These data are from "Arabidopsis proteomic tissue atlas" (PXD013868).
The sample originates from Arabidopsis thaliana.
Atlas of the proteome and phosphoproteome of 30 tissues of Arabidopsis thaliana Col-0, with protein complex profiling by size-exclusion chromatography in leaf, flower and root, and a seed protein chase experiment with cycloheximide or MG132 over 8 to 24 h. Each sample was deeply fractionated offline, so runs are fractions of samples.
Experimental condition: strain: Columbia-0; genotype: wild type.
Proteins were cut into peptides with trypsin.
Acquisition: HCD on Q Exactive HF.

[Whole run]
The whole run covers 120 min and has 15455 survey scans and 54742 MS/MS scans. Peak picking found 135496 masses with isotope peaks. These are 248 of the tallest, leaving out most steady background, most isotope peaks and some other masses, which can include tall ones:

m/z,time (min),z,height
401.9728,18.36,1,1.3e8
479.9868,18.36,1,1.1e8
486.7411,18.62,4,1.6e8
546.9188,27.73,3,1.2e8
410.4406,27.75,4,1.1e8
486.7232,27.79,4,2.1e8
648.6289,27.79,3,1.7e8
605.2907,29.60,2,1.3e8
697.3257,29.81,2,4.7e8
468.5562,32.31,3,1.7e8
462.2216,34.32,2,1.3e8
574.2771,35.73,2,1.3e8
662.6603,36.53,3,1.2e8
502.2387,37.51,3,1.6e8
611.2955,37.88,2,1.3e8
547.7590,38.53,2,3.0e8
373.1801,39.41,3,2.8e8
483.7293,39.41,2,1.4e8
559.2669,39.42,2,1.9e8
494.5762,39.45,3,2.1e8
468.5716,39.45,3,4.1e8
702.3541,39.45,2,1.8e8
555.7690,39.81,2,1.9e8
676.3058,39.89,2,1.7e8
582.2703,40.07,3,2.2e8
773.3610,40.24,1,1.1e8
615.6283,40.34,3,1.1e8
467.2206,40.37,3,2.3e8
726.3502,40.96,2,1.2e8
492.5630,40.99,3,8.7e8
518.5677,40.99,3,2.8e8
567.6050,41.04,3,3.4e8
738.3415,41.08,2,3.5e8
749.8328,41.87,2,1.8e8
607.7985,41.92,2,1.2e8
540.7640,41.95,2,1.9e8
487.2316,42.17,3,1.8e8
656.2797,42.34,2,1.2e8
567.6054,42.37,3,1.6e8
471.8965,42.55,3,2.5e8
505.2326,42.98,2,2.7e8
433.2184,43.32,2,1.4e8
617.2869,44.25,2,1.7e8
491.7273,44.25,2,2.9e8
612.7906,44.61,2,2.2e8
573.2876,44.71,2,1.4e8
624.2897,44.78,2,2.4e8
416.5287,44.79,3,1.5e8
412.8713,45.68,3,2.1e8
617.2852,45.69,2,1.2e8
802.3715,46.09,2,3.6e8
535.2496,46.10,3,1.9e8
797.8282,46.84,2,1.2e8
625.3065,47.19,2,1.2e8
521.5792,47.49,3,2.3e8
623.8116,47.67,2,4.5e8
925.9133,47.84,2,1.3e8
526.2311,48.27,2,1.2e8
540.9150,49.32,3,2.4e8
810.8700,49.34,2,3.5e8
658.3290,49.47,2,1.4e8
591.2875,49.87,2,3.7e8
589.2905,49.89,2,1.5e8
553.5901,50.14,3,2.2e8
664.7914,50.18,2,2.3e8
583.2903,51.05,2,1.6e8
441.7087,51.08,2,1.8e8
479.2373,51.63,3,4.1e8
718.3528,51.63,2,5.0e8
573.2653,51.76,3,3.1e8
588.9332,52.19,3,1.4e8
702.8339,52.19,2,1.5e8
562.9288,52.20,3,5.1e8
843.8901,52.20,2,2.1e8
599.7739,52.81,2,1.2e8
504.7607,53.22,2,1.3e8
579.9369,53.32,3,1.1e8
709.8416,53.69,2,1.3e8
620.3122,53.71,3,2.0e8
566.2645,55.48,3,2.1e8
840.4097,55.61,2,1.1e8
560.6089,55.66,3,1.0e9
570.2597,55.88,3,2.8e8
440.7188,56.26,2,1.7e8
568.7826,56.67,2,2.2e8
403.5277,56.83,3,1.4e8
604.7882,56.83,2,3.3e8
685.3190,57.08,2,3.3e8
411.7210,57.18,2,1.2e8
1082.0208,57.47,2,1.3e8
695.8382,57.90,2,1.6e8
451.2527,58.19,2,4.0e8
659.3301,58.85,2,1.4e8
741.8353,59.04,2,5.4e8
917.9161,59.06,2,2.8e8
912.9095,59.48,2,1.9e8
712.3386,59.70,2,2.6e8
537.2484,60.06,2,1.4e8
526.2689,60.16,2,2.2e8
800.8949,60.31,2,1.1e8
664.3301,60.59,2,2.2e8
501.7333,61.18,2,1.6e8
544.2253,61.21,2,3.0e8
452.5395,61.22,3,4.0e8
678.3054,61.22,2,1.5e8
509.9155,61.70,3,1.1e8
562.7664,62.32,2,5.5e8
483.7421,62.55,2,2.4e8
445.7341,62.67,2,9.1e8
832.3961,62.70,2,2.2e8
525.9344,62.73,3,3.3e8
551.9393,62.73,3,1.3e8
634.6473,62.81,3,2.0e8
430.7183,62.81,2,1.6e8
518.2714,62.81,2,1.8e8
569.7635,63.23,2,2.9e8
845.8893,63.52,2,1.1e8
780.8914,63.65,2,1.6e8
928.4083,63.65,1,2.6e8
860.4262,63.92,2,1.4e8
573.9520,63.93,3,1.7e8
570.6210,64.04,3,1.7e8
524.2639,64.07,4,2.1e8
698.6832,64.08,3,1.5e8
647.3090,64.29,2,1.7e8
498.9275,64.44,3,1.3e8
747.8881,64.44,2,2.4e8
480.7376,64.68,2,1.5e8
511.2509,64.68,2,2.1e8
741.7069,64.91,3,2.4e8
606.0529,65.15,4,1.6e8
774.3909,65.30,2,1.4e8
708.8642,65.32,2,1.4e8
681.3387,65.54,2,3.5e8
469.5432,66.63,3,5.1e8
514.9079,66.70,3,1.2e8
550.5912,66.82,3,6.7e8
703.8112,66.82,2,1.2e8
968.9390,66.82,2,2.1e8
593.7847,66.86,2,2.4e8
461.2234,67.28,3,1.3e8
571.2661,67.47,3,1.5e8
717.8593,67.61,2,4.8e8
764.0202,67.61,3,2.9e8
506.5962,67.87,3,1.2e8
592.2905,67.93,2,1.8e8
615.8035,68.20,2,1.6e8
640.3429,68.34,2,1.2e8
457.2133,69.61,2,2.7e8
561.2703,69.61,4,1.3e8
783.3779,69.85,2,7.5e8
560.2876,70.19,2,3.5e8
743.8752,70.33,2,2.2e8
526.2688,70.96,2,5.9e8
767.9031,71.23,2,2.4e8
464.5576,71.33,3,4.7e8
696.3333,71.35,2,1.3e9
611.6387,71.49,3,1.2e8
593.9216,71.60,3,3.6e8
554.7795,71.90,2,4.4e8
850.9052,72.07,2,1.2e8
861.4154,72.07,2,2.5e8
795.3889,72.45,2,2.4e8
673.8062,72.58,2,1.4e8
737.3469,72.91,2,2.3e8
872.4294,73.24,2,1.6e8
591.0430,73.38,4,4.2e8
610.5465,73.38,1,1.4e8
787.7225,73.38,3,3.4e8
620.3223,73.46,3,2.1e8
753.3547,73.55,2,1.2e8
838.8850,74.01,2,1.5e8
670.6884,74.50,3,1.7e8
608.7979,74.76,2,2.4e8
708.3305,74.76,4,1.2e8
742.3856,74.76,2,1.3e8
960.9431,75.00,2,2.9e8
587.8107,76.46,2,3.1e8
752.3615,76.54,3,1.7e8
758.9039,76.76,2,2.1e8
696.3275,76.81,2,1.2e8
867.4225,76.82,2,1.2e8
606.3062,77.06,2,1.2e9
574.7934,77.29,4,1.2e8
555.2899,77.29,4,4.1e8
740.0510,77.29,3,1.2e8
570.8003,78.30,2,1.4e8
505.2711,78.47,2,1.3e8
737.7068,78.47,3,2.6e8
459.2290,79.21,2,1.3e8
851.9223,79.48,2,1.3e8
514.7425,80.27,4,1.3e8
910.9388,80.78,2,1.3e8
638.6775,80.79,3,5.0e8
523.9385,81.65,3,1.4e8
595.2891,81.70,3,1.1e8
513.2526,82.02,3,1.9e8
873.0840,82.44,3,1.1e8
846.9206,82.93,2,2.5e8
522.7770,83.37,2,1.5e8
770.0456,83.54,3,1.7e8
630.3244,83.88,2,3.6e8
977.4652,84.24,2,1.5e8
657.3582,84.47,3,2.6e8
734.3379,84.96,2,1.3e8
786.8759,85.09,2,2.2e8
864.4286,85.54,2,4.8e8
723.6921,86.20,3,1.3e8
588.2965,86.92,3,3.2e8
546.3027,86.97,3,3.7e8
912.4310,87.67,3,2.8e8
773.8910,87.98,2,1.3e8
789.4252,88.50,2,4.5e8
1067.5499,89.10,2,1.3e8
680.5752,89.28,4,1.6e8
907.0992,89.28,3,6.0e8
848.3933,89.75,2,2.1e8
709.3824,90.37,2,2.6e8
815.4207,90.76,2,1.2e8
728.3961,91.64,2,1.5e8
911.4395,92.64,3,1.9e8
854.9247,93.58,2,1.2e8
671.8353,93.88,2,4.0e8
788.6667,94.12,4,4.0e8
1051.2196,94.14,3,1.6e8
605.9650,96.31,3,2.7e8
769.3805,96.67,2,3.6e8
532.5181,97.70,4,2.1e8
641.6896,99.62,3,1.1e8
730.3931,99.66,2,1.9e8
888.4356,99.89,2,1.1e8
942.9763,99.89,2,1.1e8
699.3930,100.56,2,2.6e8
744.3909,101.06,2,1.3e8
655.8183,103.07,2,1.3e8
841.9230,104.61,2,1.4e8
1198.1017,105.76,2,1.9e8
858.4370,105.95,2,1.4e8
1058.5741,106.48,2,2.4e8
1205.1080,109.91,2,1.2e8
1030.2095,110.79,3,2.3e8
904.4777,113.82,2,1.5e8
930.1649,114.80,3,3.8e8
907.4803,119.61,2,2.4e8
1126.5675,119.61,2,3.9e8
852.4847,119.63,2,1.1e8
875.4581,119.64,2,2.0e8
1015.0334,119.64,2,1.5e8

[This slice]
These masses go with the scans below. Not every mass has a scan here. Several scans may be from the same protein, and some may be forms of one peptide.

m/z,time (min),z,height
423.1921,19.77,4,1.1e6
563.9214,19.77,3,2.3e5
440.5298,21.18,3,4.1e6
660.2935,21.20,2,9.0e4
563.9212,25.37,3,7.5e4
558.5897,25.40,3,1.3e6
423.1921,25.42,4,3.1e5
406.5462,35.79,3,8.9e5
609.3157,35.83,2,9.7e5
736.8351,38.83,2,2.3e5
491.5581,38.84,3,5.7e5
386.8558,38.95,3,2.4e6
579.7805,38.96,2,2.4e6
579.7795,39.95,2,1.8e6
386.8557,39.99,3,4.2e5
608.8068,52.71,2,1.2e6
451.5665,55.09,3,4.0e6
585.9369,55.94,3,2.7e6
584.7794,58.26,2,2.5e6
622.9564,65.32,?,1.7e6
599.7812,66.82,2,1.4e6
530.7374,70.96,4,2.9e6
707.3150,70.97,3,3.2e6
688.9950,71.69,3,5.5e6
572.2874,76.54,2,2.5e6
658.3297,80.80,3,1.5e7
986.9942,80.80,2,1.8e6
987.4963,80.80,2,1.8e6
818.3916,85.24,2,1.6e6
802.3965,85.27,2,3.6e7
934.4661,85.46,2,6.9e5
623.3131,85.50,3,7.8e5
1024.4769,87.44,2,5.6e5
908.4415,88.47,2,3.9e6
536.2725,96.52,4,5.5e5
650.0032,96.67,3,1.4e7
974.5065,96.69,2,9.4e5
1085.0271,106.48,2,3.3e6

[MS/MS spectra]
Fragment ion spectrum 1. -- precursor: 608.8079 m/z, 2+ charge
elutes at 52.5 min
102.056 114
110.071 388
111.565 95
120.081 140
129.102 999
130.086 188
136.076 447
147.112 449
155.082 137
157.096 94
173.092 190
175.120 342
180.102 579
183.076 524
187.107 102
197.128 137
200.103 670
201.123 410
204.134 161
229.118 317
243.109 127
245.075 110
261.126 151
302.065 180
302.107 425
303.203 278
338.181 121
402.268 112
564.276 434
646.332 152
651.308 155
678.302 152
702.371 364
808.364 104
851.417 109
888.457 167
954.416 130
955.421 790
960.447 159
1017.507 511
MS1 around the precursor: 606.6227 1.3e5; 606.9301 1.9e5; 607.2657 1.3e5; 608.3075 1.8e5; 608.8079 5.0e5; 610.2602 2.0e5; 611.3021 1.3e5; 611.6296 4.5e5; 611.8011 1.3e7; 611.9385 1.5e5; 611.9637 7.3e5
Peptide call: AQEELDEVVGK - firm
Peak labels: y1-H2O 129.102 | b2 200.103 | b2-NH3 183.076 | y9 1017.507 | y1 147.112 | y10-H2O 2+ 564.276 | y3 303.203 | y1-NH3 130.086 | y8 888.457 | y2 204.134 | y6 646.332 | immonium E 102.056 | y4 402.268 | y2-NH3 187.107

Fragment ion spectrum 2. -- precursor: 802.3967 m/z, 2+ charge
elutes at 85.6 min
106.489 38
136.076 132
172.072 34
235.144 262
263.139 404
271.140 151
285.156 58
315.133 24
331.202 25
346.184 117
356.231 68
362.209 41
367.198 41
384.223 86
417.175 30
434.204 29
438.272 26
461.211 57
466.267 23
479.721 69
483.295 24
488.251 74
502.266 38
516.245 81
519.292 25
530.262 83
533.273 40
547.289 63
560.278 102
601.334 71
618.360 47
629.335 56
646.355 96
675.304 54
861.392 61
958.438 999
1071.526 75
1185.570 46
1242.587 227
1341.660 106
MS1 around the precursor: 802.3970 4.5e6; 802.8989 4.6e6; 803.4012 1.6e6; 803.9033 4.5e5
Peptide call: VYVGNLPWDVDNGR - firm
Peak labels: y8 958.438 | b2 263.139 | a2 235.144 | y11 1242.587 | int(VGN) 271.140 | immonium Y 136.076 | y3 346.184 | y12 1341.660 | y5 560.278 | b6 646.355 | int(VGNL) 384.223 | b5-NH3 516.245 | y9 1071.526 | y8 2+ 479.721 | y7 861.392 | int(GNL) 285.156 | y4 461.211 | b6-NH3 629.335 | y6 675.304 | a6 618.360 | y10 1185.570 | b3 362.209 | b5 533.273 | int(GN) 172.072 | int(YVGN) 434.204

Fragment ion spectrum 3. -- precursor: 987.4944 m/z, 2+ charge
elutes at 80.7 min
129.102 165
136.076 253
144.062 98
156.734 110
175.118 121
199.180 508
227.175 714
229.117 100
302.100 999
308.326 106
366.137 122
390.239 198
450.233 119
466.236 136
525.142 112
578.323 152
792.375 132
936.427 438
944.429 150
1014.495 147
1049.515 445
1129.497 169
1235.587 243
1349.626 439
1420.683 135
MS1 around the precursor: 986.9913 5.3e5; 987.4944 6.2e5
Peptide call: ILYYANWLENDKTSSR selected as M+1 - firm
Peak labels: b2 227.175 | a2 199.180 | y9 1049.515 | y11 1349.626 | y8 936.427 | immonium Y 136.076 | y10 1235.587 | b3 390.239 | y5 578.323 | y12 1420.683 | y13 2+ 792.375 | y1 175.118 | y4 450.233

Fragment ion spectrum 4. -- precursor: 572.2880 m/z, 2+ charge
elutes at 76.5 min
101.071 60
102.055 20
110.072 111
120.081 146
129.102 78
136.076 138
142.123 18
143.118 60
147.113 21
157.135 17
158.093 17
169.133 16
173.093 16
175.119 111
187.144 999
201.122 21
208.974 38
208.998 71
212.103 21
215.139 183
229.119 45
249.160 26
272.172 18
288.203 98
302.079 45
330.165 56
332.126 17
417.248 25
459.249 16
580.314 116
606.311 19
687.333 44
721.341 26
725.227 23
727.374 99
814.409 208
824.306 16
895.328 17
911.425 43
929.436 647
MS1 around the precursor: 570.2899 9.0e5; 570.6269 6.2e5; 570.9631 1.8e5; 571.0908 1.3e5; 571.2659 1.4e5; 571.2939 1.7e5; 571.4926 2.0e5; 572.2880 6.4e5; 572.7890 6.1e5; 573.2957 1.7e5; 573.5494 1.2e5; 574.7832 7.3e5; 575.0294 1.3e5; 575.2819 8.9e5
Peptide call: TLDSFYELR - firm
Peak labels: a2 187.144 | y7 929.436 | y6 814.409 | b2 215.139 | immonium F 120.081 | immonium Y 136.076 | y4 580.314 | y1 175.119 | y5 727.374 | y2 288.203 | b3 330.165 | int(LD) 229.119 | y7-H2O 911.425 | y3 417.248 | int(LD-CO) 201.122 | immonium E 102.055 | y1-NH3 158.093

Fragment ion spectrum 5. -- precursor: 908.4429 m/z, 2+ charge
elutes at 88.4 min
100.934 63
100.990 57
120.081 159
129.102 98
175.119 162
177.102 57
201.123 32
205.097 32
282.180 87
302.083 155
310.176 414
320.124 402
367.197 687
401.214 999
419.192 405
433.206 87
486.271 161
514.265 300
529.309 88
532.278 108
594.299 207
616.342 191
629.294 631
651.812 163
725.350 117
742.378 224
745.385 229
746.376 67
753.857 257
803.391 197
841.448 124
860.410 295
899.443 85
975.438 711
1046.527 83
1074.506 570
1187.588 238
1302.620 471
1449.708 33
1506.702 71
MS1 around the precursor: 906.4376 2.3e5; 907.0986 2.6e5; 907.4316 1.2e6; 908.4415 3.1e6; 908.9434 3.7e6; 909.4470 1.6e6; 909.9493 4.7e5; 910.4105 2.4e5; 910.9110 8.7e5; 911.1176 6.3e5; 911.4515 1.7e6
Peptide call: (-17.03)-QVVGFDLVDDESKPER - firm
Peak labels: y3 401.214 | y8 975.438 | b4 367.197 | b6 629.294 | y9 1074.506 | y11 1302.620 | b3 310.176 | int(VGFD) 419.192 | int(GFD) 320.124 | b5 514.265 | y7 860.410 | y13 2+ 753.857 | y10 1187.588 | y6 745.385 | b7 742.378 | y10 2+ 594.299 | y14 2+ 803.391 | y5 616.342 | y11 2+ 651.812 | y1 175.119 | a5 486.271 | immonium F 120.081 | b8 841.448 | y12 2+ 725.350 | y4 529.309 | int(GFDL) 433.206 | a3 282.180 | prec-H2O 2+ 899.443 | y13 1506.702 | int(GF-CO) 177.102 | int(GF) 205.097

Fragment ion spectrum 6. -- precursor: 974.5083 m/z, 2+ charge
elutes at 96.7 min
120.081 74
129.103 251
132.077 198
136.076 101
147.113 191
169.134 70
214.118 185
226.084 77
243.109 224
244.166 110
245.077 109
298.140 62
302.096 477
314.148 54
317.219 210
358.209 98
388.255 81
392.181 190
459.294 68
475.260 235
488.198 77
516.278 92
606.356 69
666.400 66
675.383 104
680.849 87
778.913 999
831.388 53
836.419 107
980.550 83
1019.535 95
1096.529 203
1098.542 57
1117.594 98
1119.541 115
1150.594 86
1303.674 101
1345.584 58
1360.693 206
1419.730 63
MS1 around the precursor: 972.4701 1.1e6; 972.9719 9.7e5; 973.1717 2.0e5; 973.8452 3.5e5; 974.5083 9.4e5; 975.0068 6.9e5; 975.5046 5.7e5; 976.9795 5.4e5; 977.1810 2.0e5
Peptide call: LYDPVGGEHFNIFAAGLK - good
Peak labels: y15 2+ 778.913 | y1-H2O 129.103 | y3 317.219 | y13 1360.693 | y1 147.113 | b3 392.181 | int(VGG) 214.118 | y16 2+ 836.419 | y12 1303.674 | immonium Y 136.076 | y10 1117.594 | y13 2+ 680.849 | y9 980.550 | y4 388.255 | immonium F 120.081 | y6 606.356 | y5 459.294 | b8 831.388

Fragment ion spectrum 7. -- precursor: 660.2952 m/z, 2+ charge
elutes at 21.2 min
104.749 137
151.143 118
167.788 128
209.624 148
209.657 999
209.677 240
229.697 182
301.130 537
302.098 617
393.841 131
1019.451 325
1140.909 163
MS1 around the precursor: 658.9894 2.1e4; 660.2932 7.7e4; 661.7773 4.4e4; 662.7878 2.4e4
Peptide call: YHHQFTDSER - tentative
Peak labels: b2 301.130 | y8 1019.451

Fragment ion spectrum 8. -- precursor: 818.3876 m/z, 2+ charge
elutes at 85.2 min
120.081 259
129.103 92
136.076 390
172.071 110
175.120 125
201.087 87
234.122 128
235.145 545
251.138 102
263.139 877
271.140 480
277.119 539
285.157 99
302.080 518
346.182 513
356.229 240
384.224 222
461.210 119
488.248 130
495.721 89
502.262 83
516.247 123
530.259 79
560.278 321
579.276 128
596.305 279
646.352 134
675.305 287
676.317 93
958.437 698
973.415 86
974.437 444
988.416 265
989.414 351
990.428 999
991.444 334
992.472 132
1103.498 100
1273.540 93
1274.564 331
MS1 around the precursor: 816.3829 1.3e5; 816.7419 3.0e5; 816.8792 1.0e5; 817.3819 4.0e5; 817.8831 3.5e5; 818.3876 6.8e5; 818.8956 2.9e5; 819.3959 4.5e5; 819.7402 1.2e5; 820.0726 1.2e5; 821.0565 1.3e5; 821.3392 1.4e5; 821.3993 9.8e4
Relative to scan 2, this peptide measures about 31.98 Da heavier. The peaks in common include that scan's b2, b6, y3, y4, y5 and y6. Shifted by that mass, divided by the ion's charge: that scan's y8 to 990.428, y8 2+ to 495.721, y9 to 1103.498, y11 to 1274.564.
Peptide call: VYVGNLPW(+31.99)DVDNGR - good
Peak labels: y8 990.428 | b2 263.139 | a2 235.145 | y3 346.182 | int(VGN) 271.140 | immonium Y 136.076 | y11 1274.564 | y5 560.278 | y6 675.305 | int(VGNL) 384.224 | b6 646.352 | y1 175.120 | b5-NH3 516.247 | y4 461.210 | int(GN) 172.071 | y9 1103.498 | int(GNL) 285.157 | y8 2+ 495.721 | y8-NH3 973.415

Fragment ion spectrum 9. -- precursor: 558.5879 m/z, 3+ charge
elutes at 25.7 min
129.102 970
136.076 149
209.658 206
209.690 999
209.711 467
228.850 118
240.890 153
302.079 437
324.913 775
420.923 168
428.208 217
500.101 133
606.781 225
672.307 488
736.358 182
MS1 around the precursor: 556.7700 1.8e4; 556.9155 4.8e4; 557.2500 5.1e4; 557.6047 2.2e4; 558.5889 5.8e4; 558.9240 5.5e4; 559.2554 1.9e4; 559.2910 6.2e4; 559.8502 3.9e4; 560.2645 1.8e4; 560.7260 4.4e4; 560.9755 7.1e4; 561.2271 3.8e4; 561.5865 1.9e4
Peptide call: SDKMEIDEEEHRR - good
Peak labels: y10 2+ 672.307 | y9 2+ 606.781 | y6 2+ 428.208 | y11 2+ 736.358

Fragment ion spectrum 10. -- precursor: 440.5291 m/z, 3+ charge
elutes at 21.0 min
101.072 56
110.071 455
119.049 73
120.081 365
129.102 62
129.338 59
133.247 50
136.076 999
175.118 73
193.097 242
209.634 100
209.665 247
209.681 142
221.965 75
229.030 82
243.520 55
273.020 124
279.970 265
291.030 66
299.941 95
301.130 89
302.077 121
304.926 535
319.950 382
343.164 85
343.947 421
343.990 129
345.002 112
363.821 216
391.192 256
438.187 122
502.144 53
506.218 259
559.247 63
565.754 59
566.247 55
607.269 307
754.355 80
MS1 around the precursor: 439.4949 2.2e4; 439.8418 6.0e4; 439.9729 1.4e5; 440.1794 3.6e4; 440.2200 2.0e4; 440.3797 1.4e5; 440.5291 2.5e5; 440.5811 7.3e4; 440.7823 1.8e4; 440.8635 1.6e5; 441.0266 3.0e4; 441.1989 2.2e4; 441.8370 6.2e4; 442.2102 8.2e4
Peptide call: YHHQFTDSER - firm
Peak labels: immonium Y 136.076 | immonium H 110.071 | immonium F 120.081 | y5 607.269 | y4 506.218 | y3 391.192 | b3 438.187 | b2 301.130 | y1 175.118 | immonium Q 101.072 | b4 566.247

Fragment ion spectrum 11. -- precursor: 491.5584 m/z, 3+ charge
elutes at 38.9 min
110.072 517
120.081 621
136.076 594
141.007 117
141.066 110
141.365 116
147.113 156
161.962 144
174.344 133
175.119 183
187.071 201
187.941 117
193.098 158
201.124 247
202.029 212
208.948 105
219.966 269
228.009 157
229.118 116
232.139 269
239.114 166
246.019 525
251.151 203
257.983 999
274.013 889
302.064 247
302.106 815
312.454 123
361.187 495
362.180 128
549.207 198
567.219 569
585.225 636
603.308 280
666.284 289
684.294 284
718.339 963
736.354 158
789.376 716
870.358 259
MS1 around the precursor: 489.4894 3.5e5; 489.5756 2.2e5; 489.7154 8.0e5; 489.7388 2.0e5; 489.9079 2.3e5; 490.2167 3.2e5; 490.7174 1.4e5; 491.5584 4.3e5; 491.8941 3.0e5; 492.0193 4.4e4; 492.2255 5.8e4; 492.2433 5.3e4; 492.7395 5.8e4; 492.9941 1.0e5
Peptide call: THGDSSVADIEEGR - firm
Peak labels: y6 718.339 | y7 789.376 | b6 585.225 | b6-H2O 567.219 | immonium H 110.072 | y3 361.187 | b7-H2O 666.284 | b7 684.294 | y5 603.308 | y2 232.139 | b9 870.358 | int(DI-CO) 201.124 | int(AD) 187.071 | y1 175.119 | b2 239.114 | int(DI) 229.118

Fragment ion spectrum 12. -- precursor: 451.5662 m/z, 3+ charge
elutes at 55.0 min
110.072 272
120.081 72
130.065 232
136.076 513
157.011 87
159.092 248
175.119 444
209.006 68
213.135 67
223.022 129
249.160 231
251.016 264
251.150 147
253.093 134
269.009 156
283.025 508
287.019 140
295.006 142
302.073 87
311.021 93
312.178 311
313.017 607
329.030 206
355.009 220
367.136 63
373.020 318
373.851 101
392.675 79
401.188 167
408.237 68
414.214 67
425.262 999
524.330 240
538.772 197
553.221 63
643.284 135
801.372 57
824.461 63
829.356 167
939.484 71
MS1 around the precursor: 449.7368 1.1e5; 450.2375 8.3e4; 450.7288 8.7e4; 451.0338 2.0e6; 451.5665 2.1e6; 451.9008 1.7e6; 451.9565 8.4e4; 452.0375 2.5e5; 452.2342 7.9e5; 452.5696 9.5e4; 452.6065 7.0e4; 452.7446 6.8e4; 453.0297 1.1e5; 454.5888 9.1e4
Peptide call: YLHDNWVLHR - firm
Peak labels: y3 425.262 | immonium Y 136.076 | y1 175.119 | y2 312.178 | immonium H 110.072 | immonium W 159.092 | y4 524.330 | a2 249.160 | y8 2+ 538.772 | b6 829.356 | int(LH) 251.150 | b5 643.284 | int(HD) 253.093 | y7 939.484 | y3-NH3 408.237 | y3 2+ 213.135 | b3 414.214 | int(HDN) 367.136 | y6 824.461 | a6 801.372

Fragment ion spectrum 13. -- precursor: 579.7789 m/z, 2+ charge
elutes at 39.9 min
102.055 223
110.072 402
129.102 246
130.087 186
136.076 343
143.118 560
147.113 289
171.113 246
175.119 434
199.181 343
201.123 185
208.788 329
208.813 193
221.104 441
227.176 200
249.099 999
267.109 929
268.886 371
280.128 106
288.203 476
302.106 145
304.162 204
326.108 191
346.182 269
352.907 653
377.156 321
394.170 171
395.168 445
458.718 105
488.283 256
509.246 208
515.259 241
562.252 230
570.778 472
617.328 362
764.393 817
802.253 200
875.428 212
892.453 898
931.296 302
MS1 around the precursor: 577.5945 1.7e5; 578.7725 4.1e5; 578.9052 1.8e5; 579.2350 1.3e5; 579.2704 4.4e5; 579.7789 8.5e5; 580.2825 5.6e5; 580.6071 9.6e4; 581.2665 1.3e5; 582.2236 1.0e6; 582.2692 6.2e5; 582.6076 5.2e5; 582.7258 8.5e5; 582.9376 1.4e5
Peptide call: EHQFEAEIR - firm
Peak labels: b2-H2O 249.099 | b2 267.109 | y7 892.453 | y6 764.393 | y2 288.203 | prec-H2O 2+ 570.778 | b3 395.168 | y1 175.119 | immonium H 110.072 | y5 617.328 | b3-H2O 377.156 | y4 488.283 | y8 2+ 515.259 | a1 102.055 | y7-NH3 875.428

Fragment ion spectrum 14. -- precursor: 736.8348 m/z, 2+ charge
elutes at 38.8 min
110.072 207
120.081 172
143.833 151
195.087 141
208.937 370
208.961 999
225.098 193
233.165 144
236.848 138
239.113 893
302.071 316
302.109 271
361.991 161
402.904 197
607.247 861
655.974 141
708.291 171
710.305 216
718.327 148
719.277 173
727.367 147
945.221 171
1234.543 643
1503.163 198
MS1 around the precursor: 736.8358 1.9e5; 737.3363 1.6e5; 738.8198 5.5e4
Peptide call: THGDSSVADIEEGR - tentative
Peak labels: b2 239.113 | y12 1234.543 | immonium H 110.072 | y6 718.327

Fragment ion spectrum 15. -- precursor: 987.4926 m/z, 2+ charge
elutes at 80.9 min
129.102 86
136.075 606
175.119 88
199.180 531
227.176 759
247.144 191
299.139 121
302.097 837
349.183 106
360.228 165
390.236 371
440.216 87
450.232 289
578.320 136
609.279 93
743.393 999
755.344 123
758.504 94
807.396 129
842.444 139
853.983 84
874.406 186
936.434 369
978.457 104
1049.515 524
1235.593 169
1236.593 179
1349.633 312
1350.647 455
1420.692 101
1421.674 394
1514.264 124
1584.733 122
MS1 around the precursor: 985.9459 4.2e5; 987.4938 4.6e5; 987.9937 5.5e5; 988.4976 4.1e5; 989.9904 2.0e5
Peptide call: ILYYAN(+0.98)WLENDKTSSR - fair; alternatively ILYYANWLENDKTSSR selected as M+1 - speculative
Deamidation and a 13C precursor both add about 1 Da.
Peak labels (top candidate): b2 227.176 | immonium Y 136.075 | a2 199.180 | y9 1049.515 | y11 1350.647 | y12 1421.674 | b3 390.236 | y8 936.434 | y4 450.232 | y14 2+ 874.406 | y10 13C 1236.593 | y10 1235.593 | y5 578.320 | y7 807.396 | y13 1584.733 | y3 349.183 | y1 175.119 | int(LYY) 440.216

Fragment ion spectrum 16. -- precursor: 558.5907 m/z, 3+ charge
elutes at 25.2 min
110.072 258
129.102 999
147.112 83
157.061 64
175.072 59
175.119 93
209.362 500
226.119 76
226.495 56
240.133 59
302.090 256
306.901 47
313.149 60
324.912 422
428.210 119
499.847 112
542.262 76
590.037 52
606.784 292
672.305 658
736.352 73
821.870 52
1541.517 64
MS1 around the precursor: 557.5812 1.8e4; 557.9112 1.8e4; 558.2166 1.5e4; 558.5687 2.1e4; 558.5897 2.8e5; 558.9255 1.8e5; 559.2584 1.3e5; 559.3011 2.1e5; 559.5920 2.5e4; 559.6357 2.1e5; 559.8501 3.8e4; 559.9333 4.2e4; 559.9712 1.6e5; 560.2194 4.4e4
Same precursor as scan 9. The peaks in common include scan 9's y6 2+, y9 2+, y10 2+ and y11 2+.
Peptide call: SDKMEIDEEEHRR - firm
Peak labels: y10 2+ 672.305 | y9 2+ 606.784 | immonium H 110.072 | y6 2+ 428.210 | y1 175.119 | y8 2+ 542.262 | y11 2+ 736.352 | b3-H2O 313.149 | a2 175.072

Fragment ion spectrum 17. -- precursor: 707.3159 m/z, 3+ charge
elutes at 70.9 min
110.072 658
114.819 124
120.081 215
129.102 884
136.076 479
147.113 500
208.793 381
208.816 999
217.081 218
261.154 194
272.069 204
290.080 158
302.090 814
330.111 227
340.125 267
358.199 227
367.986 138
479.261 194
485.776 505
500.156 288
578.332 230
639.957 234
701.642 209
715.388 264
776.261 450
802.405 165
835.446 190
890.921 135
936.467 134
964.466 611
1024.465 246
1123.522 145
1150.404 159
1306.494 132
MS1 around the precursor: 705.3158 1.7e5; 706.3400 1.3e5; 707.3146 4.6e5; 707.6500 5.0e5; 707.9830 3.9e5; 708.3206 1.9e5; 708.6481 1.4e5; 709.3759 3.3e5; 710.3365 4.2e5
Peptide call: SDHC(+57.02)FEMQDGVVHVFANK - firm
Peak labels: y1-H2O 129.102 | immonium H 110.072 | y9 2+ 485.776 | y1 147.113 | b6 776.261 | b4 500.156 | b3 340.125 | y6 715.388 | y5 578.332 | y6 2+ 358.199 | immonium F 120.081 | prec-NH3 3+ 701.642 | y2 261.154 | y4 479.261 | b9 1150.404 | y15 2+ 890.921 | b11 1306.494

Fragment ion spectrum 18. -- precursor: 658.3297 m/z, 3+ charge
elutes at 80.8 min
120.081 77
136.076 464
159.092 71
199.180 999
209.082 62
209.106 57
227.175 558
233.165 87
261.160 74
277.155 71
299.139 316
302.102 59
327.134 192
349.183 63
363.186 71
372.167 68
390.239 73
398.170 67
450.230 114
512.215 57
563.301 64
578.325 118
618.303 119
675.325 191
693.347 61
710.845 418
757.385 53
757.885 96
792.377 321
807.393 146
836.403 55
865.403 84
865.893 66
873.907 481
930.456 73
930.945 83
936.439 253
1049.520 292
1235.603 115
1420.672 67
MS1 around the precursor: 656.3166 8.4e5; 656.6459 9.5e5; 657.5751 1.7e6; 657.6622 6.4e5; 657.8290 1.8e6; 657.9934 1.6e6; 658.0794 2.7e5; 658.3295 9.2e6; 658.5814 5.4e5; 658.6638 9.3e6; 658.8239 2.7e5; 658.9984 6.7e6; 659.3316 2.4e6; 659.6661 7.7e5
Peptide call: ILYYANWLENDKTSSR - firm
Peak labels: a2 199.180 | b2 227.175 | y14 2+ 873.907 | immonium Y 136.076 | y12 2+ 710.845 | y13 2+ 792.377 | int(YY-CO) 299.139 | y9 1049.520 | y8 936.439 | int(YY) 327.134 | y11 2+ 675.325 | y7 807.393 | y10 2+ 618.303 | y5 578.325 | y10 1235.603 | y4 450.230 | y14-NH3 2+ 865.403 | y15 2+ 930.456 | b3 390.239 | int(LY) 277.155 | immonium W 159.092 | int(ANW) 372.167 | int(YYA) 398.170 | y12 1420.672 | y3 349.183 | y6 693.347 | int(YYAN) 512.215

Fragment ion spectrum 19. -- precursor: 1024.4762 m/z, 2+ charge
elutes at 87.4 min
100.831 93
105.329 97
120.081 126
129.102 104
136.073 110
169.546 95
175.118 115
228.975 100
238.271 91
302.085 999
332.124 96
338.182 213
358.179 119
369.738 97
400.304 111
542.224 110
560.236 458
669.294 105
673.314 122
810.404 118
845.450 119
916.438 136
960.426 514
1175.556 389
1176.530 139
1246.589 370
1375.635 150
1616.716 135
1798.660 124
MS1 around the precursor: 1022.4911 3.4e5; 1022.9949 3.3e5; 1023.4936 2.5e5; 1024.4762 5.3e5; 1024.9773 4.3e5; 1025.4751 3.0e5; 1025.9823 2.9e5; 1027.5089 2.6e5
Peptide call: (-17.03)-QVFSDLEASKYQMAEYR - firm
Peak labels: b9 960.426 | b5 560.236 | y9 1175.556 | y10 1246.589 | y2 338.182 | y11 1375.635 | immonium F 120.081 | b6 673.314 | b3 358.179 | y1 175.118 | b5-H2O 542.224 | immonium Y 136.073 | y5 669.294

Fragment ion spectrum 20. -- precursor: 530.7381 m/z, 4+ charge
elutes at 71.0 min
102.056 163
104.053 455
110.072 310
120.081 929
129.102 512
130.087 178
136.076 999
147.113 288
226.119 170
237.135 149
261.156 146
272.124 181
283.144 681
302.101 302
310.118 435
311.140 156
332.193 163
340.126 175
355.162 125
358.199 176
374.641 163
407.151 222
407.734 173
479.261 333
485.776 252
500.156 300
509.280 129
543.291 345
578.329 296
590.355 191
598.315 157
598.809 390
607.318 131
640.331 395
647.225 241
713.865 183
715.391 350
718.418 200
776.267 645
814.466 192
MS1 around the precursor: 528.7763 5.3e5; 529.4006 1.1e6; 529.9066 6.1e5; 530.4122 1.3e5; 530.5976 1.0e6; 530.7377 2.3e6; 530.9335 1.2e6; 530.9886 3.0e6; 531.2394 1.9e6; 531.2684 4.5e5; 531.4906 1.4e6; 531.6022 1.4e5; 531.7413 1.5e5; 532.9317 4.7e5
Same neutral mass as scan 17, at another charge and at about the same time. The peaks in common include scan 17's b6, y1, y2, y4, y5, y6, y6 2+ and y9 2+.
Peptide call: SDHC(+57.02)FEMQDGVVHVFANK - firm
Peak labels: immonium F 120.081 | b6 776.267 | y1-H2O 129.102 | immonium M 104.053 | y11-NH3 2+ 598.809 | y6 715.391 | y10 2+ 543.291 | y4 479.261 | immonium H 110.072 | b4 500.156 | y5 578.329 | y1 147.113 | y9 2+ 485.776 | b5 647.225 | y7 814.466 | int(DGV) 272.124 | y1-NH3 130.087 | y6 2+ 358.199 | b3 340.126 | y7 2+ 407.734 | immonium E 102.056 | y3 332.193 | y11-H2O 2+ 598.315 | int(VH) 237.135 | y2 261.156 | y11 2+ 607.318

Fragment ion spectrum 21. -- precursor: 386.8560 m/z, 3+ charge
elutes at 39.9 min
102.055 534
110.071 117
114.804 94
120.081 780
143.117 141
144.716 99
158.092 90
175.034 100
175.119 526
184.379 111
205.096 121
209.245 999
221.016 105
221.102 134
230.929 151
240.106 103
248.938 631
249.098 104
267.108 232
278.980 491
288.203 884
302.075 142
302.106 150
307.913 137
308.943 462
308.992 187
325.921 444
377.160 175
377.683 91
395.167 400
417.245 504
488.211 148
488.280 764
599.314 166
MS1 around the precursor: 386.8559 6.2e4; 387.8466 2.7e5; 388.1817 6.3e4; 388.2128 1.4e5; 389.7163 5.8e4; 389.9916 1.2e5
The same neutral mass as scan 13, in a different charge state and at about the same time. Recurring here: that scan's b2, b3, y1, y2 and y4.
Peptide call: EHQFEAEIR - firm
Peak labels: y2 288.203 | immonium F 120.081 | y4 488.280 | a1 102.055 | y1 175.119 | y3 417.245 | b3 395.167 | b2 267.108 | b3-H2O 377.160 | y5-H2O 599.314 | immonium H 110.071 | b2-H2O 249.098 | y1-NH3 158.092

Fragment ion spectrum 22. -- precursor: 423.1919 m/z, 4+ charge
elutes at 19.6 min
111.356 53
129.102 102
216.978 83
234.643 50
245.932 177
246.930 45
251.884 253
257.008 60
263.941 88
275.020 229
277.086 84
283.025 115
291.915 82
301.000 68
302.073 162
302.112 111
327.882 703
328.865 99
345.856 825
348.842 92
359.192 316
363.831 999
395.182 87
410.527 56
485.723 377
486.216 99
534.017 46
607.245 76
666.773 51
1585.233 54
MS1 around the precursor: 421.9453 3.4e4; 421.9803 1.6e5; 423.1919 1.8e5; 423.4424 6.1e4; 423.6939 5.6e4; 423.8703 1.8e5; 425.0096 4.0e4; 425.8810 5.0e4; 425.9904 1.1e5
Peptide call: SDKM(+15.99)EIDEEEHRR - good
Peak labels: y7 2+ 485.723 | b5 607.245 | y3 2+ 234.643

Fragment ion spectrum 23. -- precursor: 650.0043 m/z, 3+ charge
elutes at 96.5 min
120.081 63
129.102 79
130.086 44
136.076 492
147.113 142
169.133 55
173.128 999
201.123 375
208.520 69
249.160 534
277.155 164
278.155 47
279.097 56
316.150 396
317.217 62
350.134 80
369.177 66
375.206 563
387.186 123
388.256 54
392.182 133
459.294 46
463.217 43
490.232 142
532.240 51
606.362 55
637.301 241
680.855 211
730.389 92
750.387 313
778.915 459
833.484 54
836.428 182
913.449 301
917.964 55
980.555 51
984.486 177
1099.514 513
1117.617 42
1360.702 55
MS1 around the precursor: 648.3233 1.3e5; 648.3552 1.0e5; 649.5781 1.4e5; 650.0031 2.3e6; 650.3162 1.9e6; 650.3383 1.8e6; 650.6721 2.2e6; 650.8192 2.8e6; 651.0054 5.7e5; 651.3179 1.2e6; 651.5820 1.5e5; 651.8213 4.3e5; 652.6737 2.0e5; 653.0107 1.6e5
Same neutral mass as scan 6, at another charge and at about the same time. Shared peaks include that scan's y5, y6, y9, y10, y13, y13 2+, y15 2+ and y16 2+.
Peptide call: LYDPVGGEHFNIFAAGLK - firm
Peak labels: a2 249.160 | immonium Y 136.076 | y15 2+ 778.915 | y13 2+ 680.855 | y16 2+ 836.428 | b2 277.155 | y1 147.113 | b3 392.182 | y14 2+ 730.389 | y1-H2O 129.102 | int(DPVG) 369.177 | immonium F 120.081 | y3 317.217 | y13 1360.702 | y17 2+ 917.964 | y6 606.362 | y8 833.484 | y4 388.256 | y9 980.555 | y5 459.294 | y1-NH3 130.086 | y10 1117.617
Likely interfering peptide: SLDAYLFDPMK, charge 2, m/z 650.31; its peaks: b2 201.123 | y2 278.155 | b3 316.150 | y3 375.206 | b4 387.186 | y4 490.232 | y5 637.301 | y6 750.387 | y7 913.449 | y8 984.486 | y9 1099.514

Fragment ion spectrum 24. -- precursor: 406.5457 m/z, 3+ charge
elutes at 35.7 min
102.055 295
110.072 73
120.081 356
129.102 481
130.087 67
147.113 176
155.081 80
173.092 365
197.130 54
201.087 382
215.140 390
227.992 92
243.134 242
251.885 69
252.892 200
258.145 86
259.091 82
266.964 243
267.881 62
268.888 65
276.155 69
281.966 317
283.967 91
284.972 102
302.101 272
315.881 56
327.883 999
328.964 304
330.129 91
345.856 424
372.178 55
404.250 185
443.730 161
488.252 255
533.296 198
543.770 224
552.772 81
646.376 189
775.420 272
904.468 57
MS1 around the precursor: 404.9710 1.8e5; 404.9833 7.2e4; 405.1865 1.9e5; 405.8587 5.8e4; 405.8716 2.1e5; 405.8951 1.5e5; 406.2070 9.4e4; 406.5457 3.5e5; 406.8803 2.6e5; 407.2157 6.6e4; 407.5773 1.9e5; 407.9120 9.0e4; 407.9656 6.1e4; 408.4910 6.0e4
Peptide call: LEAEEIEKEK - firm
Peak labels: y1-H2O 129.102 | a2 215.140 | immonium E 102.055 | y6 775.420 | y8 2+ 488.252 | b2 243.134 | y9-H2O 2+ 543.770 | y4 533.296 | y5 646.376 | y3 404.250 | y1 147.113 | y7-H2O 2+ 443.730 | int(EAE) 330.129 | y2-H2O 258.145 | y9 2+ 552.772 | y2 276.155 | y1-NH3 130.087 | y7 904.468 | int(EEI) 372.178

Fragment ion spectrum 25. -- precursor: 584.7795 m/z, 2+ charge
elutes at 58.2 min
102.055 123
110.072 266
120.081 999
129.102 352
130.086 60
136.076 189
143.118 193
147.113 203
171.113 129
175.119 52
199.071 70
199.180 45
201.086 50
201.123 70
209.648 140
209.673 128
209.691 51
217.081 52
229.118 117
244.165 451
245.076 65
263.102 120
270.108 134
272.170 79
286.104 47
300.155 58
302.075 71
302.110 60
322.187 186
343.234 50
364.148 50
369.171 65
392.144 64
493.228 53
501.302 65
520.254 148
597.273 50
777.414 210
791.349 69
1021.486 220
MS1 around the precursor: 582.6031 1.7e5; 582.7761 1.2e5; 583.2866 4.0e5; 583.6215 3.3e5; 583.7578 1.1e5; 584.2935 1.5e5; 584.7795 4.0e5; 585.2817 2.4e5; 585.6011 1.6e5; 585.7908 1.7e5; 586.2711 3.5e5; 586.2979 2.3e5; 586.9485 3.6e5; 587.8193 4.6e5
Peptide call: FN(+0.98)EFEGTVPK - firm
Peak labels: immonium F 120.081 | y2 244.165 | y1-H2O 129.102 | y9 1021.486 | y7 777.414 | y1 147.113 | immonium E 102.055 | b2 263.102 | int(TV) 201.123 | int(N(+0.98)E) 245.076 | y5 501.302 | b3 392.144 | y1-NH3 130.086 | int(N(+0.98)E-CO) 217.081 | a3 364.148 | y3 343.234

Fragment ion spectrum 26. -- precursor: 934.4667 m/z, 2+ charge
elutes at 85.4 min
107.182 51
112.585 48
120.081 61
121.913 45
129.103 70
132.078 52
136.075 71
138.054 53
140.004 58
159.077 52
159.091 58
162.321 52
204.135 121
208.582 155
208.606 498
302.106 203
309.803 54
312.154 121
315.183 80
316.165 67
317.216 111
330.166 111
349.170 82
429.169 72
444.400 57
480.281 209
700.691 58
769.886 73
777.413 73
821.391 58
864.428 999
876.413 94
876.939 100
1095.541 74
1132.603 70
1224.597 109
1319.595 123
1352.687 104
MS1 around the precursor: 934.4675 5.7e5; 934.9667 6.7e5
Peptide call: DTIWKEEMQQVYLGK - firm
Peak labels: y4 480.281 | b3-H2O 312.154 | y2 204.135 | b3 330.166 | y3 317.216 | y10 1224.597 | y11 1352.687 | y14 2+ 876.939 | y9 1095.541 | y12 2+ 769.886 | immonium Y 136.075 | y1-H2O 129.103 | immonium W 159.091

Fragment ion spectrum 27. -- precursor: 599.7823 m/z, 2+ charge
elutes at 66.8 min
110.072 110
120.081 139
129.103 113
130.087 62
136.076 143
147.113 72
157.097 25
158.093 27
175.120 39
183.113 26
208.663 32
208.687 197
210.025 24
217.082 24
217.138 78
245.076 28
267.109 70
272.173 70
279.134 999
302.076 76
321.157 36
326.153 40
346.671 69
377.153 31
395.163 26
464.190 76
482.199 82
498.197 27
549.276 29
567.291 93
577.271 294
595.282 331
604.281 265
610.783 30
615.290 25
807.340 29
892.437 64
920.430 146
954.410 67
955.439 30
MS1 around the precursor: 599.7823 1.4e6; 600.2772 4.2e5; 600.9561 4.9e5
Peptide call: HEQSIPPMPY - firm
Peak labels: y2 279.134 | b5 595.282 | b5-H2O 577.271 | y5 604.281 | b8 920.430 | immonium Y 136.076 | immonium H 110.072 | a5 567.291 | b4 482.199 | b4-H2O 464.190 | b2 267.109 | b6 2+ 346.671 | a8 892.437 | int(PPM) 326.153 | b3-H2O 377.153 | b3 395.163

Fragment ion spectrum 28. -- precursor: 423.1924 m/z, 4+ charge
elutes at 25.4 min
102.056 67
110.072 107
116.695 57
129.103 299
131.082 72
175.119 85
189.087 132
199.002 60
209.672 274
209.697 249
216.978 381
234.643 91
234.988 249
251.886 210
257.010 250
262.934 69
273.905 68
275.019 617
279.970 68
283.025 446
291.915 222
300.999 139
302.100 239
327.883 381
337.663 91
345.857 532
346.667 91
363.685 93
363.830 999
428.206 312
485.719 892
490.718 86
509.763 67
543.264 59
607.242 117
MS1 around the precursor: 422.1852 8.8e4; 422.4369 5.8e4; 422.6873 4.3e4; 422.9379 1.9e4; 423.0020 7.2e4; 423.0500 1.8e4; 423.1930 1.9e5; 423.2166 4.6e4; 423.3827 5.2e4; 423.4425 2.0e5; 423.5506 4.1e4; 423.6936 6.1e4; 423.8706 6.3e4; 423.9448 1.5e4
The same precursor as scan 22, but 6 min later. Shared peaks include scan 22's b5, y3 2+ and y7 2+.
Peptide call: SDKM(+15.99)EIDEEEHRR - firm
Peak labels: y7 2+ 485.719 | y6 2+ 428.206 | b5 607.242 | immonium H 110.072 | y5 2+ 363.685 | y3 2+ 234.643 | y1 175.119 | immonium E 102.056

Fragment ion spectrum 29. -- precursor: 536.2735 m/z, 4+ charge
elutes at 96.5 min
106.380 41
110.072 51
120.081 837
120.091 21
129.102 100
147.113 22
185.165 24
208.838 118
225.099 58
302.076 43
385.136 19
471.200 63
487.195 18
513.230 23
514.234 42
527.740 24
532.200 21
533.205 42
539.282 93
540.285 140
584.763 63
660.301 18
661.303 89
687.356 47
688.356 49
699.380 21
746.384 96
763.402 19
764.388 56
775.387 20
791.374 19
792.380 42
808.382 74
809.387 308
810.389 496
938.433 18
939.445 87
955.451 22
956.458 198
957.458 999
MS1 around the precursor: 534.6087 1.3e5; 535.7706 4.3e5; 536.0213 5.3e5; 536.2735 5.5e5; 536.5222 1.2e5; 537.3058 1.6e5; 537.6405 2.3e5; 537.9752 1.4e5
Peptide call: SHVGHFEM(+15.99)LNLLDSHFLK selected as M+2 - fair
Peak labels: immonium F 120.081 | y1-H2O 129.102 | y6 746.384 | b10 2+ 584.763 | b8 2+ 471.200 | b2 225.099 | immonium H 110.072 | b9 2+ 527.740 | y1 147.113 | int(DSHF) 487.195

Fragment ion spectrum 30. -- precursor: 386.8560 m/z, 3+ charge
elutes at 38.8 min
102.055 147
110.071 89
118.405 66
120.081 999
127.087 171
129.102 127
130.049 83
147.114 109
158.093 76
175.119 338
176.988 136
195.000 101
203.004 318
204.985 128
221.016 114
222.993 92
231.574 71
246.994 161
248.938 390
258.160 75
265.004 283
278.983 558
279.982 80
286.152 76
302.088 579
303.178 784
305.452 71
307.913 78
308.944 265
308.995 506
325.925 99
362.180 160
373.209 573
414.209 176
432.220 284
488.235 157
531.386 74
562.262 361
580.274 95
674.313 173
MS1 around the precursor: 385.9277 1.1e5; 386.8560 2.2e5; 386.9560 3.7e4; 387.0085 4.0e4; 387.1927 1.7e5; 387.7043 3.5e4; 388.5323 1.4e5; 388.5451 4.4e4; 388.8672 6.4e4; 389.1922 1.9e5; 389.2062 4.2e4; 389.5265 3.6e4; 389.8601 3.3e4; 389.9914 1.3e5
Peptide call: EIHAEFEGAR - good
Peak labels: immonium F 120.081 | y3 303.178 | b5-H2O 562.262 | y1 175.119 | y4 432.220 | y4-H2O 414.209 | b3-H2O 362.180 | a1 102.055 | b5 580.274 | immonium H 110.071 | y1-NH3 158.093 | y3-NH3 286.152

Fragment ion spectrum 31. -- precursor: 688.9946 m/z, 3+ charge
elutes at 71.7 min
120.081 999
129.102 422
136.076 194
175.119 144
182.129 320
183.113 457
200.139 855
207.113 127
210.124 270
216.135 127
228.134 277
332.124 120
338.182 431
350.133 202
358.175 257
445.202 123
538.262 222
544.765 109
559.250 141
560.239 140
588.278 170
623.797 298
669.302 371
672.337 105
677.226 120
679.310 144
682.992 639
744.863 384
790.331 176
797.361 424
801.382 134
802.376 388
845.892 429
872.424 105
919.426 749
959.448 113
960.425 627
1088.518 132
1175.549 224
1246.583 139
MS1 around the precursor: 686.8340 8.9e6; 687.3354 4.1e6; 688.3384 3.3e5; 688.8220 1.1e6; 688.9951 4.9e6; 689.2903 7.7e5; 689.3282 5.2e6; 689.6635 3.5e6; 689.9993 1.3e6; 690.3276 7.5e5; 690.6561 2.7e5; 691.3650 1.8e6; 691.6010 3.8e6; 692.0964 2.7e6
Compared with scan 19, this peptide measures about 17.02 Da heavier. The peaks in common include scan 19's y1, y2, y5, y9 and y10.
Peptide call: QVFSDLEASKYQMAEYR - firm
Peak labels: immonium F 120.081 | a2 200.139 | y15 2+ 919.426 | prec-H2O 3+ 682.992 | y7 960.425 | y2 338.182 | y14 2+ 845.892 | y6 797.361 | y13 2+ 802.376 | y12 2+ 744.863 | y5 669.302 | y10 2+ 623.797 | b2 228.134 | b2-H2O 210.124 | b3-NH3 358.175 | y9 1175.549 | y4 538.262 | int(FSD) 350.133 | immonium Y 136.076 | y9 2+ 588.278 | y11-H2O 2+ 679.310 | y1 175.119 | b5-H2O 559.250 | b5-NH3 560.239 | y10 1246.583 | b7-H2O 801.382 | y8 1088.518 | int(SK) 216.135 | int(FSD-H2O) 332.124 | b9-H2O 959.448 | y8 2+ 544.765 | b6-H2O 672.337

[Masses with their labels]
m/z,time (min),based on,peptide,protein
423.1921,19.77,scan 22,SDKM(+15.99)EIDEEEHRR,cyclin-dependent kinase (A0A7G2E4R9)
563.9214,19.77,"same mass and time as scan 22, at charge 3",SDKM(+15.99)EIDEEEHRR,cyclin-dependent kinase (A0A7G2E4R9)
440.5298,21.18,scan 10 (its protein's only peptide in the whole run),YHHQFTDSER,ADS2 (rests on one peptide)
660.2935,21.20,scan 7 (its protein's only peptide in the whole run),YHHQFTDSER (uncertain),"ADS2, if the peptide is right (rests on one peptide)"
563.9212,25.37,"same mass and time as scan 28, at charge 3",SDKM(+15.99)EIDEEEHRR,cyclin-dependent kinase (A0A7G2E4R9)
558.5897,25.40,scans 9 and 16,SDKMEIDEEEHRR,cyclin-dependent kinase (A0A7G2E4R9)
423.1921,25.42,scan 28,SDKM(+15.99)EIDEEEHRR,cyclin-dependent kinase (A0A7G2E4R9)
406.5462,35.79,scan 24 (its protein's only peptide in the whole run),LEAEEIEKEK,Uncharacterized protein (A0A654FPR6) (rests on one peptide)
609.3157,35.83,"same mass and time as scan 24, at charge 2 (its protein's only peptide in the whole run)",LEAEEIEKEK,Uncharacterized protein (A0A654FPR6) (rests on one peptide)
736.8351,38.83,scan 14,THGDSSVADIEEGR (uncertain),"NERD, if the peptide is right"
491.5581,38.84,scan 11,THGDSSVADIEEGR,NERD
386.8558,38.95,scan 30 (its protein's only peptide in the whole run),EIHAEFEGAR,tRNA (guanine(46)-N(7))-methyltransferase (A0A178URH0) (rests on one peptide)
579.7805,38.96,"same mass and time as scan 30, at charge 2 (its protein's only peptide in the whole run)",EIHAEFEGAR,tRNA (guanine(46)-N(7))-methyltransferase (A0A178URH0) (rests on one peptide)
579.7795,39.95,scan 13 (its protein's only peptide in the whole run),EHQFEAEIR,OTU6 (rests on one peptide)
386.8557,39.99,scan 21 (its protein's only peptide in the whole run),EHQFEAEIR,OTU6 (rests on one peptide)
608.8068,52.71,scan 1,AQEELDEVVGK,hypothetical protein (A0A7G2EWN6)
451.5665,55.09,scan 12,YLHDNWVLHR,cyclin-dependent kinase (A0A7G2E4R9)
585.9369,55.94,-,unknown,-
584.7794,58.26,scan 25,FN(+0.98)EFEGTVPK,LRX3 (or a close relative)
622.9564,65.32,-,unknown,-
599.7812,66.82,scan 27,HEQSIPPMPY,At5g44380
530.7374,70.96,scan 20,SDHC(+57.02)FEMQDGVVHVFANK,AMPD
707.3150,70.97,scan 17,SDHC(+57.02)FEMQDGVVHVFANK,AMPD
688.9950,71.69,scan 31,QVFSDLEASKYQMAEYR,AMPD
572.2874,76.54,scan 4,TLDSFYELR,hypothetical protein (A0A7G2EWN6)
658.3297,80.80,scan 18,ILYYANWLENDKTSSR,At5g44380
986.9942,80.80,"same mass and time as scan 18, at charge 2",ILYYANWLENDKTSSR,At5g44380
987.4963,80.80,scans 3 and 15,ILYYANWLENDKTSSR selected as M+1,At5g44380
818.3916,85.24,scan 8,VYVGNLPW(+31.99)DVDNGR,CP31A
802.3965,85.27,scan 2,VYVGNLPWDVDNGR,CP31A
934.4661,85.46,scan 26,DTIWKEEMQQVYLGK,AMPD
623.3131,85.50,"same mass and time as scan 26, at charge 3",DTIWKEEMQQVYLGK,AMPD
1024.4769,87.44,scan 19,(-17.03)-QVFSDLEASKYQMAEYR,AMPD
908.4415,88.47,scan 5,(-17.03)-QVVGFDLVDDESKPER,AMPD
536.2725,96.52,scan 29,SHVGHFEM(+15.99)LNLLDSHFLK selected as M+2 (uncertain),"NERD, if the peptide is right"
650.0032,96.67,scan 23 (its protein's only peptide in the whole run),LYDPVGGEHFNIFAAGLK,SS2 (rests on one peptide)
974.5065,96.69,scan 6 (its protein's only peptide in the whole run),LYDPVGGEHFNIFAAGLK,SS2 (rests on one peptide)
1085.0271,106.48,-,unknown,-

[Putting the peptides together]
- Scans 1 and 4: 2 peptides of hypothetical protein (AT9943_LOCUS15366, A0A7G2EWN6). These scans cover residues 150-158 and 340-350 of its 516 residues.
- Scans 3, 15, 18 and 27: 2 peptides of Berberine bridge enzyme-like 24 (At5g44380, Q9FKV0). These scans cover residues 441-456 and 532-541 of its 541 residues.
- Scans 5, 17, 19, 20, 26 and 31: 4 peptides of AMP deaminase (AMPD, O80452). These scans cover residues 296-313, 497-513, 593-608 and 816-830 of its 839 residues.
- Scans 9, 12, 16, 22 and 28: 2 peptides of cyclin-dependent kinase (AT9943_LOCUS4874, A0A7G2E4R9). These scans cover residues 350-362 and 520-529 of its 760 residues.